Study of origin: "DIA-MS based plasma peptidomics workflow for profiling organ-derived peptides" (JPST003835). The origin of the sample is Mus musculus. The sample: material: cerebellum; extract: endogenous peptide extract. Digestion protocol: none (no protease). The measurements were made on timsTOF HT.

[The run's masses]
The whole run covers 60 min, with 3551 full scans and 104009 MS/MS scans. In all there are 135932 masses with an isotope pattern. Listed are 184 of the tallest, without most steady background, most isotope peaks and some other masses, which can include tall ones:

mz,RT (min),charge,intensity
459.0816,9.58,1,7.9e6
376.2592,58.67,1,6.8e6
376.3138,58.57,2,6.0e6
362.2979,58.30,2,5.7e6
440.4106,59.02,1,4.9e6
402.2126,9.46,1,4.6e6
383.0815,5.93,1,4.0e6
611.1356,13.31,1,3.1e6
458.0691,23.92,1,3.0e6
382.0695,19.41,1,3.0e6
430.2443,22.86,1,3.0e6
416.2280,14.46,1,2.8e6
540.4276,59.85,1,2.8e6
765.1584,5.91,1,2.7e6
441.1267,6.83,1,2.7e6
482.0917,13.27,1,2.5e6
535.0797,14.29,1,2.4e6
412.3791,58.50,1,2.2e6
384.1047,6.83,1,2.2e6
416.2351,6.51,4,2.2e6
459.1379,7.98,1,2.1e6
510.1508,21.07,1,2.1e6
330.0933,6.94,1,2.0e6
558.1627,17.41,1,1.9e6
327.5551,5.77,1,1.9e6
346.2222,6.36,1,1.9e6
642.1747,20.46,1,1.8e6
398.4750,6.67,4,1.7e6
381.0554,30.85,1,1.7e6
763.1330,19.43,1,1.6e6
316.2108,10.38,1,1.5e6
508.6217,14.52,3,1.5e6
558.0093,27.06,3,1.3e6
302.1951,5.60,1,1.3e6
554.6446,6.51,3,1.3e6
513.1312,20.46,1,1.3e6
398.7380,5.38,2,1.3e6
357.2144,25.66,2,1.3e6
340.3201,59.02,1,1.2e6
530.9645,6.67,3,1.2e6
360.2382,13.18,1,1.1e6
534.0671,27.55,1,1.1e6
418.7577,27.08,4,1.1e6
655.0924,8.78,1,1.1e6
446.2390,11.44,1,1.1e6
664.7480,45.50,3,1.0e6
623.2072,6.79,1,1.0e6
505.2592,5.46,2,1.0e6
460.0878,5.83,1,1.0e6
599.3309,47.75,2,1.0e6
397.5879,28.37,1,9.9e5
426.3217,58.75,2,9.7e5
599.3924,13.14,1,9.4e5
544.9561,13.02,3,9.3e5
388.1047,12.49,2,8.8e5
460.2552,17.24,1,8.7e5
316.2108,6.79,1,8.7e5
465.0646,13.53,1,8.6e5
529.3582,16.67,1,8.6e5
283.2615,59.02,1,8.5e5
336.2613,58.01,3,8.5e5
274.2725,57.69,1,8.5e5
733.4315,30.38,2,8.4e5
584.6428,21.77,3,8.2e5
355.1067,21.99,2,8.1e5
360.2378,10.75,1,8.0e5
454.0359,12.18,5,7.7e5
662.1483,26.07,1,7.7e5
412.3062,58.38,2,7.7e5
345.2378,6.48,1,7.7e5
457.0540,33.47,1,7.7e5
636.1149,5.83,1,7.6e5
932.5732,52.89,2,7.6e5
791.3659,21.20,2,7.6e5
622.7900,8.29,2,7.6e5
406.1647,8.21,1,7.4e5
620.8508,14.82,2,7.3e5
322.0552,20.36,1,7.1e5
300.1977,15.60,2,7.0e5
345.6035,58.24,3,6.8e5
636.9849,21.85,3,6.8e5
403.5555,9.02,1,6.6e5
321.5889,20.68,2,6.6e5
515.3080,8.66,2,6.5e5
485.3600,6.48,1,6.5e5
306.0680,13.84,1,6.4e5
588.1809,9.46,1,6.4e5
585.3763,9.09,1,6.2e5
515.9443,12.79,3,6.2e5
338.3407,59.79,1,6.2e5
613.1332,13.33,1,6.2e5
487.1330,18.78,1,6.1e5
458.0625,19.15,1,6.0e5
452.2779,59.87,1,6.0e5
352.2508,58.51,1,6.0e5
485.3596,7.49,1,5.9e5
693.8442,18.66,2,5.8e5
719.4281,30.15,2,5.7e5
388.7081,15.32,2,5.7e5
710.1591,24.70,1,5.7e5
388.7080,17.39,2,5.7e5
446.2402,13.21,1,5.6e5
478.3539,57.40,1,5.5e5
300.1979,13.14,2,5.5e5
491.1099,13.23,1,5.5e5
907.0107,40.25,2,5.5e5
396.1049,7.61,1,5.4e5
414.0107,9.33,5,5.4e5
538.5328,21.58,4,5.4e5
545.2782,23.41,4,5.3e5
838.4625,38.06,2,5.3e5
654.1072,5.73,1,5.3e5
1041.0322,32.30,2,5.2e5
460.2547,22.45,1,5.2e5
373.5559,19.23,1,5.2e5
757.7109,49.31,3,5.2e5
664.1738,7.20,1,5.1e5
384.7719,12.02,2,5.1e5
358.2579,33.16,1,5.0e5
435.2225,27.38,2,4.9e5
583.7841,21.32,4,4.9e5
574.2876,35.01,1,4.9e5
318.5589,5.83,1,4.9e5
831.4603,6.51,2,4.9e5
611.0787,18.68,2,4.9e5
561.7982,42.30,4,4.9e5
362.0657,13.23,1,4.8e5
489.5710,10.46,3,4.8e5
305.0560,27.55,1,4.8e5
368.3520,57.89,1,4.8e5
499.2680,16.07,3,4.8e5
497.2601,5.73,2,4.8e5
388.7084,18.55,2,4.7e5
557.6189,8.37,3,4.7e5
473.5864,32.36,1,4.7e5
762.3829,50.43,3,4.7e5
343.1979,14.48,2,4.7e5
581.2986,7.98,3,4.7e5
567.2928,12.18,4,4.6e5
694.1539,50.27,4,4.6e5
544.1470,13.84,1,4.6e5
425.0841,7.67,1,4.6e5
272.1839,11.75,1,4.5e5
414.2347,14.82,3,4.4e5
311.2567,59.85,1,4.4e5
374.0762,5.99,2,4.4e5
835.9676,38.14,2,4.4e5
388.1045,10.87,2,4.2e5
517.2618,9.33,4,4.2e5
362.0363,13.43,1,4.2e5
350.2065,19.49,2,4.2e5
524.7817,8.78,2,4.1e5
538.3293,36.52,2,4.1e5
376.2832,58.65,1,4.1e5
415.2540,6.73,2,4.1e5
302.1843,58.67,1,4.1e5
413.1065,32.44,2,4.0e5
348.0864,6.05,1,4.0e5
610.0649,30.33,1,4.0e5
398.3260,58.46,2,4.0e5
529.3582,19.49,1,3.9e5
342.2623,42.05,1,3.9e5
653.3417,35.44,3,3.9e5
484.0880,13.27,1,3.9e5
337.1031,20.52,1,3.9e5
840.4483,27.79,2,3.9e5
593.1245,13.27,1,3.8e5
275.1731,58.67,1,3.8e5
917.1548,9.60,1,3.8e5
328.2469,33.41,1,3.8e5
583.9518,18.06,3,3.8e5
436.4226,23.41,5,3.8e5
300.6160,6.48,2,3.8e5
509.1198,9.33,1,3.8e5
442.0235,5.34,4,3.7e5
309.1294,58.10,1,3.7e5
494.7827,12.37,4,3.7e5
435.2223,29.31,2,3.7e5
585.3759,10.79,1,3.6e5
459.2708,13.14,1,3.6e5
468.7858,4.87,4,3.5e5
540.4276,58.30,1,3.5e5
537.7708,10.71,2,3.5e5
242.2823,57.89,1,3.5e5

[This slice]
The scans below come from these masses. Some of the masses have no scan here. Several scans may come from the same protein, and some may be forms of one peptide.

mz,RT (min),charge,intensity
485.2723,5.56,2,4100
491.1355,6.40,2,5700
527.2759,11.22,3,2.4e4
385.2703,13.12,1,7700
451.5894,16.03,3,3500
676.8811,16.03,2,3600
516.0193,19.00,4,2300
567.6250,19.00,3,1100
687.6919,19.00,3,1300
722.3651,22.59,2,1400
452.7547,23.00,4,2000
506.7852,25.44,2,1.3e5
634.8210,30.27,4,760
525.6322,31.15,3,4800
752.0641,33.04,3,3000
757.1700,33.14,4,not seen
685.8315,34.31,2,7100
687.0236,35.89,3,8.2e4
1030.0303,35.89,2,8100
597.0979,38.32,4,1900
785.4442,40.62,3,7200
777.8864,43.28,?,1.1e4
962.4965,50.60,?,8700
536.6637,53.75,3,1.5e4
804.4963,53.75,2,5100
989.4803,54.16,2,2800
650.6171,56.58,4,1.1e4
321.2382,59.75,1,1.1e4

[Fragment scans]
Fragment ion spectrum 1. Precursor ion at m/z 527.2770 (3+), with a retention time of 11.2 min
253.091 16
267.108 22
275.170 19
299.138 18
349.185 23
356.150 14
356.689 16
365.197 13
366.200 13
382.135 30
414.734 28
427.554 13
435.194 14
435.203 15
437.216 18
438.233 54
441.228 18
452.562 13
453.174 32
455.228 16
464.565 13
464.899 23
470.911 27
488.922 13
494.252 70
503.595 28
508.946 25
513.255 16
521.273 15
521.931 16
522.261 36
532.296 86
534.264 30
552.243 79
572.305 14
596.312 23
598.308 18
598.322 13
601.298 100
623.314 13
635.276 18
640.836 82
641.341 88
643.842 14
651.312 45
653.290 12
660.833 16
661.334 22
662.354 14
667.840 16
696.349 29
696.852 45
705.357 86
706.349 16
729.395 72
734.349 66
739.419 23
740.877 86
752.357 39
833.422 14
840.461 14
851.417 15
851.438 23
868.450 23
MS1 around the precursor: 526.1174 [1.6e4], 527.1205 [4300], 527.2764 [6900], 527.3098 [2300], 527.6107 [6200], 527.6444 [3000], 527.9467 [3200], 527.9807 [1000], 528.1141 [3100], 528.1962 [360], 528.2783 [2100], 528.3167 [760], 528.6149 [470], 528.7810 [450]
Best hit: VAEHDVTVKYYGKA
Certainty: very high
Interpreted peaks:
253.091 → int HD
267.108 → int EH
275.170 → y3
349.185 → int YGK
356.689 → y6-17(2+)
365.197 → y6(2+)
382.135 → int EHD
414.734 → y7(2+)
437.216 → b4
438.233 → y4
453.174 → int AEHD
455.228 → int KYY
494.252 → y13(3+)
521.273 → parent-18(3+)
552.243 → b5
572.305 → y10(2+)
601.298 → y5
623.314 → a6
640.836 → y11(2+)
641.341 → y11(2+) 13C
651.312 → b6
696.349 → y12-18(2+)
696.852 → y12-17(2+)
705.357 → y12(2+)
729.395 → y6
734.349 → b7-18
740.877 → y13(2+)
752.357 → b7
833.422 → b8-18
851.417 → b8

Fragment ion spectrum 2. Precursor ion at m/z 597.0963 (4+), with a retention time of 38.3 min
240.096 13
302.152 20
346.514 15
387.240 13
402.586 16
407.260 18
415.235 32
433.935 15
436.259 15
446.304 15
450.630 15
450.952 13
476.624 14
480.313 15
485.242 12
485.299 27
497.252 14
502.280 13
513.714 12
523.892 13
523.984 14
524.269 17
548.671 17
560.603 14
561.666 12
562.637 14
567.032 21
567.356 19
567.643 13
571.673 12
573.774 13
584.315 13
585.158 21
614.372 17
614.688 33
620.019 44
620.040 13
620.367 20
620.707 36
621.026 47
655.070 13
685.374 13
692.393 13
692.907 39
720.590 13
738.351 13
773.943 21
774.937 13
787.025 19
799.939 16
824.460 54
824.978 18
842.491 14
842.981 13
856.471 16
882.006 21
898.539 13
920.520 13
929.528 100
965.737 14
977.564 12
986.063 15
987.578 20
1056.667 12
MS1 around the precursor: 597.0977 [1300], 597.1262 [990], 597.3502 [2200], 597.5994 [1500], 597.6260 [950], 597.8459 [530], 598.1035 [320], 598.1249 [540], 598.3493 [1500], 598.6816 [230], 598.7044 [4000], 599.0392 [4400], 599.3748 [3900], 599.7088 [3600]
Best hit: MGLLLPLTYAMKRHKWSVLK
Certainty: high
Interpreted peaks:
302.152 → b3
387.240 → a4
415.235 → b4
446.304 → y4
614.372 → y5-18
620.019 → y15(3+)
692.393 → y11(2+)
773.943 → y12(2+)
824.460 → y13(2+)
920.520 → y15-18(2+)
929.528 → y15(2+)
977.564 → y16-17(2+)
986.063 → y16(2+)

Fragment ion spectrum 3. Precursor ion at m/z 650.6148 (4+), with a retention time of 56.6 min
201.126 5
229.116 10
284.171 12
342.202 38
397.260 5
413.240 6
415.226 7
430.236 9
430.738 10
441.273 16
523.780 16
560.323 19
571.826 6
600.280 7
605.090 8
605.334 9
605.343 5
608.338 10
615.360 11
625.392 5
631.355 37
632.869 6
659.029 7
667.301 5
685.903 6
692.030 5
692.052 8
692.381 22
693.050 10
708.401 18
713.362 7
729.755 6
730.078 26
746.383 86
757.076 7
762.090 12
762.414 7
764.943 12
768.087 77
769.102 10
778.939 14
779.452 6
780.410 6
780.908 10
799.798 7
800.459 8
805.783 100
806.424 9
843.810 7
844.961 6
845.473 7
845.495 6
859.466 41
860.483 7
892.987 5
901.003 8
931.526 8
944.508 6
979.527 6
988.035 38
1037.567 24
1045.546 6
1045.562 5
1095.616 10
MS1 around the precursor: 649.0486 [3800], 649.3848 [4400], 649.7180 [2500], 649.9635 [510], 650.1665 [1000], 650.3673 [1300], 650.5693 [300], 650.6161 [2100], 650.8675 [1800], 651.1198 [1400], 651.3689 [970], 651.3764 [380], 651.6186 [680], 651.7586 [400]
Best hit: ALIDIVSSLKKSGELWLDAYLHK
Certainty: very high
Interpreted peaks:
284.171 → y2
342.202 → int LID
397.260 → y3
413.240 → b4
430.236 → y7(2+)
430.738 → y7(2+) 13C
441.273 → int IDIV
560.323 → y4
625.392 → b6
631.355 → y5
659.029 → y17(3+)
692.052 → y18(3+)
729.755 → y19(3+)
746.383 → y6
768.087 → y20(3+)
780.410 → y13(2+)
780.908 → y13(2+) 13C
805.783 → y21(3+)
859.466 → y7
901.003 → y15(2+)
944.508 → y16(2+)
979.527 → y17-17(2+)
988.035 → y17(2+)
1037.567 → y18(2+)
1045.546 → y8

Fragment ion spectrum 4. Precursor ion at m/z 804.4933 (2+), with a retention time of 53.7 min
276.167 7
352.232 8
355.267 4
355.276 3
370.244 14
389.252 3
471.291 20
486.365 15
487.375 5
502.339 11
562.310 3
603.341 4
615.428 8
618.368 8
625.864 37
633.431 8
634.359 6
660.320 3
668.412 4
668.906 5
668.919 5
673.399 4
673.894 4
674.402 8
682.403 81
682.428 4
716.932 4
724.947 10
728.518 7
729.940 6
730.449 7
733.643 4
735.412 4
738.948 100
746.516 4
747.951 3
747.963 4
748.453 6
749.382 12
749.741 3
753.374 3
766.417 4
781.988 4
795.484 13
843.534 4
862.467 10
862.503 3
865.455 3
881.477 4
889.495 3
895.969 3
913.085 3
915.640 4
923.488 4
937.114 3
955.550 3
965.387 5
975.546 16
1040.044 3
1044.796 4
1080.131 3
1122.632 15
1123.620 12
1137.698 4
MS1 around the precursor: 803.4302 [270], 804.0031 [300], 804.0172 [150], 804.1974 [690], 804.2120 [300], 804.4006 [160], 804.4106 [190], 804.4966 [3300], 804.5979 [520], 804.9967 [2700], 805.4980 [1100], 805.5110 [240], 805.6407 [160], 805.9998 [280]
Best hit: (+42.01)-AKKTYDLLFKLLL
Certainty: very high
Interpreted peaks:
352.232 → b3-18
355.267 → int KLL
370.244 → b3
389.252 → int LFK
471.291 → b4
486.365 → y4
502.339 → int LLFK
625.864 → b10(2+)
633.431 → y5
634.359 → b5
673.399 → b11-18(2+)
673.894 → b11-17(2+)
682.403 → b11(2+)
729.940 → b12-18(2+)
738.948 → b12(2+)
746.516 → y6
747.963 → y12(2+)
749.382 → b6
795.484 → parent-18(2+)
862.467 → b7
975.546 → b8
1122.632 → b9
1137.698 → y9

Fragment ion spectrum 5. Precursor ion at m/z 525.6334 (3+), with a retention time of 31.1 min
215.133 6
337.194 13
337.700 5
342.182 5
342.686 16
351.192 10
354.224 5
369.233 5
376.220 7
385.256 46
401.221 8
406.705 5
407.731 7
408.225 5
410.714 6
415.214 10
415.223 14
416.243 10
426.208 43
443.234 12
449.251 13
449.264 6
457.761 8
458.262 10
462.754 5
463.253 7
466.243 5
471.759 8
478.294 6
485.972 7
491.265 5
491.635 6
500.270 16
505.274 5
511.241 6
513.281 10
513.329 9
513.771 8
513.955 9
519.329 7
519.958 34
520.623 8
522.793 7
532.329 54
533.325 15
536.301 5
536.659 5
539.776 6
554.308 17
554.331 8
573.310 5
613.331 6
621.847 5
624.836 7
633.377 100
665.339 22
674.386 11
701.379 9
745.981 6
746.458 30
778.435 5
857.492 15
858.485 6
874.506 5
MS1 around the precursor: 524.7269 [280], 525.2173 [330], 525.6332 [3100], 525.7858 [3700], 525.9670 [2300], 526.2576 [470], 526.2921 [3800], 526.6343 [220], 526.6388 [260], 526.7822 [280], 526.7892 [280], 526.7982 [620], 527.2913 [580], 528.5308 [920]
Best hit: RPGDKFQLTFPLR
Certainty: very high
Interpreted peaks:
342.182 → b6-18(2+)
351.192 → b6(2+)
385.256 → y3
406.705 → b7-17(2+)
415.223 → b7(2+)
426.208 → b4
462.754 → b8-18(2+)
463.253 → b8-17(2+)
471.759 → b8(2+)
513.281 → b9-18(2+)
513.771 → b9-17(2+)
519.958 → parent-17(3+)
532.329 → y4
536.301 → b5-18
554.308 → b5
633.377 → y5
701.379 → b6
746.458 → y6
857.492 → y7-17
874.506 → y7

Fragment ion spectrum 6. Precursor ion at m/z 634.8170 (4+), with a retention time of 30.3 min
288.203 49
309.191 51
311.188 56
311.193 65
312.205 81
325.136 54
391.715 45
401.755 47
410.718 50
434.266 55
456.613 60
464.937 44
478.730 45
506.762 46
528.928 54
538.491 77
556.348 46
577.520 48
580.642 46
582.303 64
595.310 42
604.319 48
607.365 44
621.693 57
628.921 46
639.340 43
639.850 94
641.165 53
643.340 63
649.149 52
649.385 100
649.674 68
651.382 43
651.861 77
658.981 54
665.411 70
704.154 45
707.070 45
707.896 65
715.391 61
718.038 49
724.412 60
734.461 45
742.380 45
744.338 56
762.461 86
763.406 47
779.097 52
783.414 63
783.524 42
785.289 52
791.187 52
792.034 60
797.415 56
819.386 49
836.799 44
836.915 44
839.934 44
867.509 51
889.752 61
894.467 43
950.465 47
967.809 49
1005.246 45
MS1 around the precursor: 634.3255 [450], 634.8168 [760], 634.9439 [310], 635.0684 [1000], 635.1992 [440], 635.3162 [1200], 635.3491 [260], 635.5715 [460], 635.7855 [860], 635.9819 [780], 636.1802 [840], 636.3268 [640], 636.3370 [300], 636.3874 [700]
Best hit: unidentified

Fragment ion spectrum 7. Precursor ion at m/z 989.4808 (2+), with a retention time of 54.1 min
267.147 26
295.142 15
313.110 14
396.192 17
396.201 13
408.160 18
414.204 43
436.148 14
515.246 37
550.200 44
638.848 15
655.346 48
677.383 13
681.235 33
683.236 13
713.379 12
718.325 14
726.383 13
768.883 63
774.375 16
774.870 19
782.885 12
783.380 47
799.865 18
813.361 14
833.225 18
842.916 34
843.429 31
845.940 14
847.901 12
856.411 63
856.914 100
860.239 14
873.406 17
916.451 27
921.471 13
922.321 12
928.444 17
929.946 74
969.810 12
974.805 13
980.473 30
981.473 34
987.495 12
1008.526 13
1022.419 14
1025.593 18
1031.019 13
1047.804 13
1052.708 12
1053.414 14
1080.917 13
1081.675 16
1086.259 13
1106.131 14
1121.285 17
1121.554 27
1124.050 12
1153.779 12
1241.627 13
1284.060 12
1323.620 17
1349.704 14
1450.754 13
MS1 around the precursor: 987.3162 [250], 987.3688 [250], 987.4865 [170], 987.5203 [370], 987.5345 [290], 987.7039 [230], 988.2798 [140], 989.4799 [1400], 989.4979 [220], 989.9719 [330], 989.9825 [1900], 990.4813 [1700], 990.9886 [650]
Best hit: (+42.01)-MDFNMKKLASDAGIFFT
Certainty: very high
Interpreted peaks:
396.192 → y3-18
408.160 → a3
414.204 → y3
436.148 → b3
550.200 → b4
655.346 → y6
681.235 → b5
774.375 → b14-17(2+)
774.870 → b14-17(2+) 13C
782.885 → b14(2+)
847.901 → b15-17(2+)
856.411 → b15(2+)
856.914 → b15(2+) 13C
928.444 → y9
929.946 → b16(2+)
980.473 → parent-18(2+)
1121.554 → b9
1323.620 → b11

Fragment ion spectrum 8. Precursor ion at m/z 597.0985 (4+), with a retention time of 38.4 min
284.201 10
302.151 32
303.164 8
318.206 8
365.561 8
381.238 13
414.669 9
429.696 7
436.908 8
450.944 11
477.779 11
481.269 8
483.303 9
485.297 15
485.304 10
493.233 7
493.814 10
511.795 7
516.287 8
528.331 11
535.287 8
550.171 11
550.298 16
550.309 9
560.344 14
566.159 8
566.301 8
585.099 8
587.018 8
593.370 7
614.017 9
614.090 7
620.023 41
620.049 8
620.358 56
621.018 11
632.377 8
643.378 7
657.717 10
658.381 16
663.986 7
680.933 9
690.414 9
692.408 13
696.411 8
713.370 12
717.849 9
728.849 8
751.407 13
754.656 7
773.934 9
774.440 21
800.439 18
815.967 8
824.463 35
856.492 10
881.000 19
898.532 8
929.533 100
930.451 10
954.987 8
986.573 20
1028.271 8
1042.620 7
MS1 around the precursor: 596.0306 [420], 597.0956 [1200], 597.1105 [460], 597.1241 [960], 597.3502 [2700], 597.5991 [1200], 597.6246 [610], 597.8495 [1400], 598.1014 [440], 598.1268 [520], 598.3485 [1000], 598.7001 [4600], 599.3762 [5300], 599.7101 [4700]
The same precursor as scan 2 and at about the same time. The peaks in common include that scan's b3, y11(2+), y12(2+), y13(2+), y15(2+) and y15(3+).
Best hit: MGLLLPLTYAMKRHKWSVLK
Certainty: high
Interpreted peaks:
302.151 → b3
516.287 → y12(3+)
528.331 → b5
620.023 → y15(3+)
620.358 → y15(3+) 13C
632.377 → y5
657.717 → y16(3+)
692.408 → y11(2+)
773.934 → y12(2+)
824.463 → y13(2+)
881.000 → y14(2+)
929.533 → y15(2+)
1042.620 → y17(2+)

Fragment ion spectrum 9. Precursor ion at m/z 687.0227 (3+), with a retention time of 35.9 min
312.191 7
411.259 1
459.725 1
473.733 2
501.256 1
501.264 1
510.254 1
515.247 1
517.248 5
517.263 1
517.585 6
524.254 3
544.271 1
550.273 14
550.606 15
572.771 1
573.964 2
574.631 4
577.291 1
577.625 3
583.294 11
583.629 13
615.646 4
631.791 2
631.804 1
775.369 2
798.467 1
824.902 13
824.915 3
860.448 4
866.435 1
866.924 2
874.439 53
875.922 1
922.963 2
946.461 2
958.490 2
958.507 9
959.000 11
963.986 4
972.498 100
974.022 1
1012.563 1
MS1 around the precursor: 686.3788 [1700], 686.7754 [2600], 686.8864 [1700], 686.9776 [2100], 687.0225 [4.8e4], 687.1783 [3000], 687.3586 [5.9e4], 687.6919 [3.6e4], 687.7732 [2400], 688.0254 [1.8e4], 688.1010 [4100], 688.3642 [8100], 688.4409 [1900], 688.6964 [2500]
Best hit: TGWRPGSGFTNTMRVVPVP
Certainty: very high
Interpreted peaks:
312.191 → y3
411.259 → y4
473.733 → b9(2+)
501.256 → b4
515.247 → b10-18(2+)
524.254 → b10(2+)
631.804 → b12(2+)
775.369 → b14(2+)
824.902 → b15(2+)
874.439 → b16(2+)
922.963 → b17(2+)
946.461 → b9
963.986 → b18-17(2+)
972.498 → b18(2+)
1012.563 → y9

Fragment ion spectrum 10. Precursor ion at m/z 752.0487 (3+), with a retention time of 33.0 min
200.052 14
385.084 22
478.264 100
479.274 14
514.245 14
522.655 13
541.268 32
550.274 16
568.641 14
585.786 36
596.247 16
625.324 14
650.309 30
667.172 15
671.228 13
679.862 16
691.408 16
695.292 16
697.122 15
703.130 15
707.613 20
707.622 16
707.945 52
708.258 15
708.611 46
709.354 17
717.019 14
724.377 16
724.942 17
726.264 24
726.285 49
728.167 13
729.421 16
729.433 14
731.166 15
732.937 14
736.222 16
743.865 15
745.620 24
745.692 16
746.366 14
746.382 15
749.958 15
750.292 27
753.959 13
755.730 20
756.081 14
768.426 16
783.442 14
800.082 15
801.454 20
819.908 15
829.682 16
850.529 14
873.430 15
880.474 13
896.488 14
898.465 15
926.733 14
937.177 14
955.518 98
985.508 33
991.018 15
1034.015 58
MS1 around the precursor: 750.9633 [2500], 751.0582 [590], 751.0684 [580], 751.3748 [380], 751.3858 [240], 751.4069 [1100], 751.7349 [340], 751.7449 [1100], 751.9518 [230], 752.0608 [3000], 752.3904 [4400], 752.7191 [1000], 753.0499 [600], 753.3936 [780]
Best hit: (+42.01)-AATDLERVSNAEPEPRSLSLG
Certainty: high
Interpreted peaks:
478.264 → y9(2+)
514.245 → b5
541.268 → b10-18(2+)
550.274 → b10(2+)
585.786 → b11(2+)
650.309 → b12(2+)
729.421 → y7
746.366 → parent-17(3+)
898.465 → b8
955.518 → y9
985.508 → b9

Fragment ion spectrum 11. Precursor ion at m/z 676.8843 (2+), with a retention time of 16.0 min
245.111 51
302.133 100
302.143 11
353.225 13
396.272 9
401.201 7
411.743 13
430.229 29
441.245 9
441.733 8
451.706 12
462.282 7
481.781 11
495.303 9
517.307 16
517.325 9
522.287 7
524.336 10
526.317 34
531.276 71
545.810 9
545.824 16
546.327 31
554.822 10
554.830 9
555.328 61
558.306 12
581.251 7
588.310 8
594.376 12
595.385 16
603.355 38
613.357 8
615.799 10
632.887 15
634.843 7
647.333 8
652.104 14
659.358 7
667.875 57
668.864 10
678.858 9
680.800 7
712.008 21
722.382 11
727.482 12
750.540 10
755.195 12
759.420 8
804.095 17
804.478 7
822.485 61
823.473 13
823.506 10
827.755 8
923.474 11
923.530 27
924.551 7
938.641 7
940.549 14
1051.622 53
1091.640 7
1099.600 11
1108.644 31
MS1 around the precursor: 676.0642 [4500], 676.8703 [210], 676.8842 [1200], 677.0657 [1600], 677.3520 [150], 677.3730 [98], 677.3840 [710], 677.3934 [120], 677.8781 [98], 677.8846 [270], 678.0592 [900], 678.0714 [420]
Best hit: RPVAVALDTKGPE
Certainty: very high
Interpreted peaks:
245.111 → y2
302.133 → y3
353.225 → b3
401.201 → int ALDT
411.743 → b8(2+)
430.229 → y4
517.307 → b10-18(2+)
526.317 → b10(2+)
531.276 → y5
545.824 → b11-18(2+)
554.830 → b11(2+)
594.376 → b6
603.355 → b12(2+)
667.875 → parent-18(2+)
804.478 → b8-18
822.485 → b8
923.530 → b9
1051.622 → b10
1099.600 → y11
1108.644 → b11

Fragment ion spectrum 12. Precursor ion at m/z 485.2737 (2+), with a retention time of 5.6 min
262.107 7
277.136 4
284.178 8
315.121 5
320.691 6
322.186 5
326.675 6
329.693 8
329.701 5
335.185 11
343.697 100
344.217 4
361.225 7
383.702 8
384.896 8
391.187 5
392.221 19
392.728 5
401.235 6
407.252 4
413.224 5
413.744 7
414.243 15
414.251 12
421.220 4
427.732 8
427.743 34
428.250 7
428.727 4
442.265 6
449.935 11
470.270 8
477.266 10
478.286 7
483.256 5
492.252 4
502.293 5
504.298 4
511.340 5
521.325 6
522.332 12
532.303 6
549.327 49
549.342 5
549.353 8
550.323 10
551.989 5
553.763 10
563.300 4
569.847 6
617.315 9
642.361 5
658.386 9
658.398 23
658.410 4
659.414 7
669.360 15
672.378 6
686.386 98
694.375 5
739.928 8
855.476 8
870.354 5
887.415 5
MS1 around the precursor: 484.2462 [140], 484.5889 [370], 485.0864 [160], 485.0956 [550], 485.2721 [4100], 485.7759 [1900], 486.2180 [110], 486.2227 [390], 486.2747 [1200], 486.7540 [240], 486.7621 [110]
Best hit: RHLAAHPAP
Certainty: very high
Interpreted peaks:
277.136 → b2-17
322.186 → int HLA
335.185 → b6-17(2+)
343.697 → b6(2+)
392.221 → b7(2+)
407.252 → b3
421.220 → y4
427.743 → b8(2+)
478.286 → b4
492.252 → y5
532.303 → b5-17
549.327 → b5
563.300 → y6
658.386 → a6
669.360 → b6-17
686.386 → b6

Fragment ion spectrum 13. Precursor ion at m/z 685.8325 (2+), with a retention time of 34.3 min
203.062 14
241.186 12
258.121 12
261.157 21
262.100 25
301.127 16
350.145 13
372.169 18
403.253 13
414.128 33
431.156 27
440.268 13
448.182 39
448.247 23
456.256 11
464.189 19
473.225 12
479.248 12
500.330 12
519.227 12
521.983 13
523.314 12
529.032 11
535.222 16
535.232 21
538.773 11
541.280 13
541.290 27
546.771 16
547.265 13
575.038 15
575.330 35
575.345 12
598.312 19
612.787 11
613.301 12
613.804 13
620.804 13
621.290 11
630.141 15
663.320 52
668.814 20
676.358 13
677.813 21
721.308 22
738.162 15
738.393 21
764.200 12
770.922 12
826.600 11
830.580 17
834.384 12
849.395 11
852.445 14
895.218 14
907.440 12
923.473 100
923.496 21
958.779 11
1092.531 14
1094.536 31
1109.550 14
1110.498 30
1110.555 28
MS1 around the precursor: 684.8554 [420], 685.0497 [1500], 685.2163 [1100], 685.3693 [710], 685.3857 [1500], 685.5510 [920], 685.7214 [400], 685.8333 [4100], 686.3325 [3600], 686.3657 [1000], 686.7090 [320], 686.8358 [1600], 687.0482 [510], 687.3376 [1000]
Best hit: FIKWYNAWNE
Certainty: very high
Interpreted peaks:
261.157 → b2
262.100 → y2
431.156 → y3-17
448.182 → y3
464.189 → int WYN
519.227 → y4
546.771 → b8-17(2+)
575.330 → b4
738.393 → b5
852.445 → b6
923.473 → b7
1092.531 → b8-17
1109.550 → b8
1110.498 → y8

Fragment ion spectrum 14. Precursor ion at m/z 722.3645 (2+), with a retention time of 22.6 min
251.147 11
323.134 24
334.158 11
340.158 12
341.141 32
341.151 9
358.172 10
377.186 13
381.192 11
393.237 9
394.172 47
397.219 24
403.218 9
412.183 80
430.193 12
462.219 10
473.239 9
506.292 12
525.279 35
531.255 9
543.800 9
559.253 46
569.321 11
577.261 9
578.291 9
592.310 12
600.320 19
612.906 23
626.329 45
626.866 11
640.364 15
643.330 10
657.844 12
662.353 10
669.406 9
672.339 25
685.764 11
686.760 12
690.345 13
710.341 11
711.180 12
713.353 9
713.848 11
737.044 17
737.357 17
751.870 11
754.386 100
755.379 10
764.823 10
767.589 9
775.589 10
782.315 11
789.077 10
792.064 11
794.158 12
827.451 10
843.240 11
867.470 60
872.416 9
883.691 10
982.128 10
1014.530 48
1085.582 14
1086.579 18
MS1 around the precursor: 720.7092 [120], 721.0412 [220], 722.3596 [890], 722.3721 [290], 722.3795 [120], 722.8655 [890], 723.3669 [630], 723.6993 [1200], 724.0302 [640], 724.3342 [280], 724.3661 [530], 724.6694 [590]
Best hit: EAGTAFIQTQQLH
Certainty: very high
Interpreted peaks:
341.141 → b4-18
358.172 → int QTQ
397.219 → y3
412.183 → b5-18
430.193 → b5
525.279 → y4
559.253 → b6-18
577.261 → b6
626.329 → y5
657.844 → y12(2+)
662.353 → a7
672.339 → b7-18
690.345 → b7
713.353 → parent-18(2+)
713.848 → parent-17(2+)
737.357 → y6-17
754.386 → y6
867.470 → y7
1014.530 → y8
1085.582 → y9
1086.579 → y9 13C

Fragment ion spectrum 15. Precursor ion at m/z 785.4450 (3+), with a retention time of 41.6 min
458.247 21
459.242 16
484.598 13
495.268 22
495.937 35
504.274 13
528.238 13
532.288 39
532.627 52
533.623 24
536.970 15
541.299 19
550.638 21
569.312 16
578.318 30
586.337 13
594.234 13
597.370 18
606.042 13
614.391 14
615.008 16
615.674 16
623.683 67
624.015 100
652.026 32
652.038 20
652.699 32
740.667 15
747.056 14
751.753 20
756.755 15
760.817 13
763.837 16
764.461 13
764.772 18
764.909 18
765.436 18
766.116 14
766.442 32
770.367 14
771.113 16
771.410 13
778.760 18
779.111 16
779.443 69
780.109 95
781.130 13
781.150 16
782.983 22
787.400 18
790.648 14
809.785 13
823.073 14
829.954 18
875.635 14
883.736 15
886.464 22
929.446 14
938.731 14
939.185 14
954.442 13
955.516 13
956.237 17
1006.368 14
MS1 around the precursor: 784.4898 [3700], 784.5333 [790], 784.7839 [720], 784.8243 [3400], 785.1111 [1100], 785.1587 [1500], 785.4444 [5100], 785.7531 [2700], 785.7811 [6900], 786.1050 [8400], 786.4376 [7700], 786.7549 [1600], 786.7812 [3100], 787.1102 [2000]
Best hit: no peptide assigned

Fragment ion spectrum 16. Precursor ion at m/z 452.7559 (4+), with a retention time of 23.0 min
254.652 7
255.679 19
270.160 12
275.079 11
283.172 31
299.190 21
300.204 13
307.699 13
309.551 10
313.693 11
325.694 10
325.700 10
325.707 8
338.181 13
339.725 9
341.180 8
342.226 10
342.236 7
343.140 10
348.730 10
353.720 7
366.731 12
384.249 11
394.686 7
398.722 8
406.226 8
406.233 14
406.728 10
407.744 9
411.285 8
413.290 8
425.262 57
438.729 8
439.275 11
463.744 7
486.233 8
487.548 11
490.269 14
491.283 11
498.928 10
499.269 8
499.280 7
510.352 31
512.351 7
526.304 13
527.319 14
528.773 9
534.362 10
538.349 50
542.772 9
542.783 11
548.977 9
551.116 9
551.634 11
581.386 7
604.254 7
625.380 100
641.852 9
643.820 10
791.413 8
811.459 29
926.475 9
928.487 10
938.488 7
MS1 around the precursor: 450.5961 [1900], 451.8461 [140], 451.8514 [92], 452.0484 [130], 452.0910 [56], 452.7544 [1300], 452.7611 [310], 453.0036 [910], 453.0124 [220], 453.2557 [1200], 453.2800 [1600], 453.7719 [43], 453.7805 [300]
Best hit: RKPGVSVASDWSIHLR
Certainty: high
Interpreted peaks:
338.181 → int SIH
341.180 → int PGVS
353.720 → b7-18(2+)
406.233 → y6(2+)
411.285 → a4
425.262 → y3
439.275 → b4
463.744 → y7(2+)
490.269 → b10-18(2+)
499.280 → b10(2+)
510.352 → a5
538.349 → b5
542.783 → y9(2+)
625.380 → b6
811.459 → y6
926.475 → y7

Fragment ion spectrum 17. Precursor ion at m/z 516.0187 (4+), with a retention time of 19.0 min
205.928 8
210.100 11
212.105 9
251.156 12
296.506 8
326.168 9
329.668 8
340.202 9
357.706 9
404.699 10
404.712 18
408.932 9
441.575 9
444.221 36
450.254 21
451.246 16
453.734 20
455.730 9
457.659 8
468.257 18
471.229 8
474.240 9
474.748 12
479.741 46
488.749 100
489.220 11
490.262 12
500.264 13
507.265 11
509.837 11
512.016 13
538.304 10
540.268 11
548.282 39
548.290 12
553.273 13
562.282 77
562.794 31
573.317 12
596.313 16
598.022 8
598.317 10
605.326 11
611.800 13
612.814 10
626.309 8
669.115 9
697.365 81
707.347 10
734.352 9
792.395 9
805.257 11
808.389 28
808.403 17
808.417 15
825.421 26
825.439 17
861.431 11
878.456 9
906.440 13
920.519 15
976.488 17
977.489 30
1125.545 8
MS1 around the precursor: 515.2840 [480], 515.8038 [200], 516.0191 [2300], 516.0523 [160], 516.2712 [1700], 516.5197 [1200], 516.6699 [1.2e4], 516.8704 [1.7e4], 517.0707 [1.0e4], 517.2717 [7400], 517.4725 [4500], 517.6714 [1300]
Best hit: PKPHSEAGTAFIQTQQLHA
Certainty: high
Interpreted peaks:
326.168 → b10(3+)
329.668 → b6-18(2+)
340.202 → y3
404.699 → y7-17(2+)
444.221 → b9-18(2+)
468.257 → y4
479.741 → b10-18(2+)
488.749 → b10(2+)
553.273 → b11-18(2+)
562.282 → b11(2+)
596.313 → y5
697.365 → y6
792.395 → y15-18(2+)
808.389 → y7-17
825.421 → y7
861.431 → b16(2+)
976.488 → b10
977.489 → b18-18(2+)

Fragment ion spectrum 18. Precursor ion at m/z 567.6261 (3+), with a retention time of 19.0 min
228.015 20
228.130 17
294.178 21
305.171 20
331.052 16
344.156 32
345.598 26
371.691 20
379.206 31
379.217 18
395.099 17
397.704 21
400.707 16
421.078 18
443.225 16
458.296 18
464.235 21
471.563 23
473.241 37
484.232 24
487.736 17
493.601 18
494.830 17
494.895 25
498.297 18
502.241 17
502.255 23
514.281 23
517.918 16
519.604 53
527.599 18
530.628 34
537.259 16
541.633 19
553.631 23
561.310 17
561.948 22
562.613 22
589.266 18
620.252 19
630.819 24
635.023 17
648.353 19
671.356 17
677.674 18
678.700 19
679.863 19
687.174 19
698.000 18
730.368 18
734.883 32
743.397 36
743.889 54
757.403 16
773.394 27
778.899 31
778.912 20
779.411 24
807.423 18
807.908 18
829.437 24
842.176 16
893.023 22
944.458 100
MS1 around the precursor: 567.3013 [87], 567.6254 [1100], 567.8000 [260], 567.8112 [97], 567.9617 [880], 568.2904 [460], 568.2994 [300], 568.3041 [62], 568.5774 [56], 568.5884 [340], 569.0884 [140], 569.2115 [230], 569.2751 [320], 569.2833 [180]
Best hit: SGAQVRMVDMQKLTH
Certainty: very high
Interpreted peaks:
305.171 → y5-17(2+)
344.156 → b4
379.206 → y6(2+)
443.225 → b5
498.297 → y4
502.241 → int RMVD
519.604 → y13(3+)
561.948 → parent-17(3+)
730.368 → b7
734.883 → y12-17(2+)
743.397 → y12(2+)
757.403 → y6
773.394 → b14(2+)
778.899 → y13(2+)
807.423 → y14(2+)
829.437 → b8
944.458 → b9

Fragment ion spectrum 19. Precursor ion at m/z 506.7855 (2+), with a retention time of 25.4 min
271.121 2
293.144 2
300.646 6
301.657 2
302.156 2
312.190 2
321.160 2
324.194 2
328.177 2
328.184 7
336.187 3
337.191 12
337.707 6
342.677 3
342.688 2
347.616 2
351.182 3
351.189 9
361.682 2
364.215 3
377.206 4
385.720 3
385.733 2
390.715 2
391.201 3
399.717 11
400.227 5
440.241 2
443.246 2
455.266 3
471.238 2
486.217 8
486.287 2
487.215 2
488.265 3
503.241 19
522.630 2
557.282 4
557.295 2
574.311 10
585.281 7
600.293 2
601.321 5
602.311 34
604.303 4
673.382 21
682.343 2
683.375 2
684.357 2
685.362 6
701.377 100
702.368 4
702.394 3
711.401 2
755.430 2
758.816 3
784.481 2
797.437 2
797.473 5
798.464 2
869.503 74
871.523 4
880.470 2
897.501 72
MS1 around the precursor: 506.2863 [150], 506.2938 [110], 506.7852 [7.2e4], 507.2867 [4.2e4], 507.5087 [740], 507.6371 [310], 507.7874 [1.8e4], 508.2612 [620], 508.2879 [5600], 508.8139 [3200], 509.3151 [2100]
Against scan 9, this peptide measures about 1046.49 Da lighter. The peaks in common include that scan's y3. Moved by the same mass, divided by the ion's charge: that scan's b15(2+) to 301.657 (b5(2+) here), b16(2+) to 351.189 (b6(2+) here), b17(2+) to 399.717 (b7(2+) here).
Best hit: NTMRVVPVP
Certainty: very high
Interpreted peaks:
293.144 → b5-17(2+)
301.657 → b5(2+)
312.190 → y3
342.677 → b6-17(2+)
351.189 → b6(2+)
390.715 → b7-18(2+)
391.201 → b7-17(2+)
399.717 → b7(2+)
440.241 → b8-18(2+)
486.217 → b4-17
486.287 → int MRVV
488.265 → int TMRV
503.241 → b4
574.311 → a5
585.281 → b5-17
602.311 → b5
673.382 → a6
683.375 → b6-18
684.357 → b6-17
701.377 → b6
797.473 → y7
869.503 → a8
880.470 → b8-17
897.501 → b8

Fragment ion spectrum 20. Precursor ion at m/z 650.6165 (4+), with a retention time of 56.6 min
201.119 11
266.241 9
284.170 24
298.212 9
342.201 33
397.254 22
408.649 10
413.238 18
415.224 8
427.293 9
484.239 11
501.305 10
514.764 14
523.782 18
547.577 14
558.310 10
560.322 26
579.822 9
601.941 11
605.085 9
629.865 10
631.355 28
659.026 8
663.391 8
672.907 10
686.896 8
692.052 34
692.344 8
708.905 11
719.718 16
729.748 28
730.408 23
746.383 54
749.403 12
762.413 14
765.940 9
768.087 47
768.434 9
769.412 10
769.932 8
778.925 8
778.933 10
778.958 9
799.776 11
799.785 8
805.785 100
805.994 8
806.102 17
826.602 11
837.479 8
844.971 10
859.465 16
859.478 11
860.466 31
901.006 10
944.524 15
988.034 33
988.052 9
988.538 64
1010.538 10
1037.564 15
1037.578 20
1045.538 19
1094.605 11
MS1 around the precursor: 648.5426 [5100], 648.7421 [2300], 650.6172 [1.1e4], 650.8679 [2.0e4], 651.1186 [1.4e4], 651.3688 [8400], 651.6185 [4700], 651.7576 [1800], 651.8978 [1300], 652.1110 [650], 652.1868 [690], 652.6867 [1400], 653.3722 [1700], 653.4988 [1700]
Same precursor as scan 3 and at about the same time. Recurring here: that scan's y16(2+), y17(2+), y17(3+), y18(2+), y18(3+), y19(3+), y20(3+) and y21(3+).
Best hit: ALIDIVSSLKKSGELWLDAYLHK
Certainty: very high
Interpreted peaks:
284.170 → y2
298.212 → b3
342.201 → int LID
397.254 → y3
413.238 → b4
514.764 → y8-17(2+)
560.322 → y4
579.822 → y9(2+)
631.355 → y5
659.026 → y17(3+)
692.052 → y18(3+)
729.748 → y19(3+)
746.383 → y6
768.087 → y20(3+)
805.785 → y21(3+)
859.465 → y7
901.006 → y15(2+)
944.524 → y16(2+)
988.034 → y17(2+)
988.538 → y17(2+) 13C
1037.564 → y18(2+)
1045.538 → y8

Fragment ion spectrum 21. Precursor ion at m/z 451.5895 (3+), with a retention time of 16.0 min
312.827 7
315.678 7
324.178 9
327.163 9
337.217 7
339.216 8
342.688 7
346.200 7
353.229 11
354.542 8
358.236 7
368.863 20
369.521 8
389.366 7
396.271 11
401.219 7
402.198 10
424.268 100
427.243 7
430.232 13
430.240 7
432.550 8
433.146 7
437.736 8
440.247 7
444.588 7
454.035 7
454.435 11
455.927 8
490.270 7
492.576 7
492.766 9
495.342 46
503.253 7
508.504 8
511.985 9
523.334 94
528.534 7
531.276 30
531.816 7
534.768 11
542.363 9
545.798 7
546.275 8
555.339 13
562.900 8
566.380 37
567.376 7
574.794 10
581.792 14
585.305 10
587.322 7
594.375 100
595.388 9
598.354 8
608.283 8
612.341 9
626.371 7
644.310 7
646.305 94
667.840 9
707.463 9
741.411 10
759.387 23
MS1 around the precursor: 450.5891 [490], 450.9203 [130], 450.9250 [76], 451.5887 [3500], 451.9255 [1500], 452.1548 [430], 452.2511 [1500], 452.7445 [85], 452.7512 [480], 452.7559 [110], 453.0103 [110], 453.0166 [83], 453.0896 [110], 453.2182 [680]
The same neutral mass as scan 11, in a different charge state and at about the same time. Recurring here: that scan's b3, b6, y4 and y5.
Best hit: RPVAVALDTKGPE
Certainty: very high
Interpreted peaks:
353.229 → b3
396.271 → a4
402.198 → int DTKG
424.268 → b4
430.232 → y4
495.342 → a5
523.334 → b5
531.276 → y5
566.380 → a6
594.375 → b6
646.305 → y6
707.463 → b7
759.387 → y7

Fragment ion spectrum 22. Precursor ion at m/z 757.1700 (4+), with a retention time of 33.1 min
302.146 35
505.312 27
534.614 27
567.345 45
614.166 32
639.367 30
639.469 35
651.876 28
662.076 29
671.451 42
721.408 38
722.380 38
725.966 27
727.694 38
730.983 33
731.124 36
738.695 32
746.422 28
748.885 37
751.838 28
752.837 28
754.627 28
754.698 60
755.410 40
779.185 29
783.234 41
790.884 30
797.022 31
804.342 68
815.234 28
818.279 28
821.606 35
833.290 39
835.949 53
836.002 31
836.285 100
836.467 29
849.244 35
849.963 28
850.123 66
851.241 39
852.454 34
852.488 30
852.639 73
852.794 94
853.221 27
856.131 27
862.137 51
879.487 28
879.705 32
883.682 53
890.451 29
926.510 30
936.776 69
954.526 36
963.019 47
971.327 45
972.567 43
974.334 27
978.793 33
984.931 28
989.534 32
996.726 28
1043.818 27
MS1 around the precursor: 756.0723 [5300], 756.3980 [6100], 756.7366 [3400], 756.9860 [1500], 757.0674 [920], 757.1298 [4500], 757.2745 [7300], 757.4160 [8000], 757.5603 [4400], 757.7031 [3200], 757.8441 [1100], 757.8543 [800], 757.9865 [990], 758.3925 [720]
Best hit: unknown

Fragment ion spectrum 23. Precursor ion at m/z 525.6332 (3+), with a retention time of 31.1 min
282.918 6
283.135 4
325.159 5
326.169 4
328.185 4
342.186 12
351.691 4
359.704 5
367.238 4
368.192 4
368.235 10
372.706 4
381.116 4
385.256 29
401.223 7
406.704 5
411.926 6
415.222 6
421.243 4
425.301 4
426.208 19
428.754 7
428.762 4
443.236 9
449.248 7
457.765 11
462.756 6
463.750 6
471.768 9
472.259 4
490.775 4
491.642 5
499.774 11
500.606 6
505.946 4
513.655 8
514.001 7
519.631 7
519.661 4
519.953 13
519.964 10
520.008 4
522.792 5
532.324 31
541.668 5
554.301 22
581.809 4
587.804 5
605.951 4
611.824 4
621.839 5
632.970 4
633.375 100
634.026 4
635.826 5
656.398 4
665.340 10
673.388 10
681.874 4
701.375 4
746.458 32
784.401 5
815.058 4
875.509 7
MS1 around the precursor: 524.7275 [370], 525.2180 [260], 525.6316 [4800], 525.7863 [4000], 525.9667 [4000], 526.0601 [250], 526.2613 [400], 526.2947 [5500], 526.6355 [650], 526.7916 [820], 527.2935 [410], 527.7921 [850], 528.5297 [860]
The same precursor as scan 5 and at about the same time. Recurring here: scan 5's b5, b6, b7(2+), b8(2+), y3, y4, y5 and y6.
Best hit: RPGDKFQLTFPLR
Certainty: very high
Interpreted peaks:
342.186 → b6-18(2+)
368.235 → y3-17
385.256 → y3
406.704 → b7-17(2+)
415.222 → b7(2+)
426.208 → b4
428.754 → y7-18(2+)
462.756 → b8-18(2+)
471.768 → b8(2+)
519.631 → parent-18(3+)
519.953 → parent-17(3+)
519.964 → parent-18(3+) 13C
532.324 → y4
554.301 → b5
633.375 → y5
635.826 → b11-17(2+)
701.375 → b6
746.458 → y6

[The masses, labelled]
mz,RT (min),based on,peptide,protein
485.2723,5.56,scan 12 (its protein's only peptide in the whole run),RHLAAHPAP,Zbtb45 (rests on one peptide)
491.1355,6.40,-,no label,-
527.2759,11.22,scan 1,VAEHDVTVKYYGKA,Pm20d2
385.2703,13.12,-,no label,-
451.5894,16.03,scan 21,RPVAVALDTKGPE,Pkm
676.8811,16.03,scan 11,RPVAVALDTKGPE,Pkm
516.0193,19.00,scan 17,PKPHSEAGTAFIQTQQLHA,Pkm
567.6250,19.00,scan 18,SGAQVRMVDMQKLTH,Pld3
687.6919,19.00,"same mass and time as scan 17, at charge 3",PKPHSEAGTAFIQTQQLHA,Pkm
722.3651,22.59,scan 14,EAGTAFIQTQQLH,Pkm
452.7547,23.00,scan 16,RKPGVSVASDWSIHLR,Ganab
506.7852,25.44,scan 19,NTMRVVPVP,Pkm
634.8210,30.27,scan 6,no label,-
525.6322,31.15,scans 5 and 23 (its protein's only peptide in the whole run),RPGDKFQLTFPLR,Nptx1 (rests on one peptide)
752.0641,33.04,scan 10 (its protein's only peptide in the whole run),(+42.01)-AATDLERVSNAEPEPRSLSLG,Septin8 (rests on one peptide)
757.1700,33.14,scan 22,no label,-
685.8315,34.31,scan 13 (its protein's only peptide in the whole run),FIKWYNAWNE,Cxcl14 (rests on one peptide)
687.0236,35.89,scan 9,TGWRPGSGFTNTMRVVPVP,Pkm
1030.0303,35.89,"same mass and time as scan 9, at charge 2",TGWRPGSGFTNTMRVVPVP,Pkm
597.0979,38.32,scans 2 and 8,MGLLLPLTYAMKRHKWSVLK,Cyc1
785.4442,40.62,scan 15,no label,-
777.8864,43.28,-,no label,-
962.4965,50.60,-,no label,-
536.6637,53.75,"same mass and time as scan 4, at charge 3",(+42.01)-AKKTYDLLFKLLL,Rab10
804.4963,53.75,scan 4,(+42.01)-AKKTYDLLFKLLL,Rab10
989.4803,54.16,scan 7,(+42.01)-MDFNMKKLASDAGIFFT,Sh3glb2
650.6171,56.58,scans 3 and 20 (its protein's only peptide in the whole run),ALIDIVSSLKKSGELWLDAYLHK,Fads2 (rests on one peptide)
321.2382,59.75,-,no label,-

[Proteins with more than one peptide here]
- Scans 9, 11, 14, 17, 19 and 21: 5 peptides of Pyruvate kinase PKM (Pkm, P52480). These scans cover residues 2-20, 106-118 and 513-531 of its 531 residues.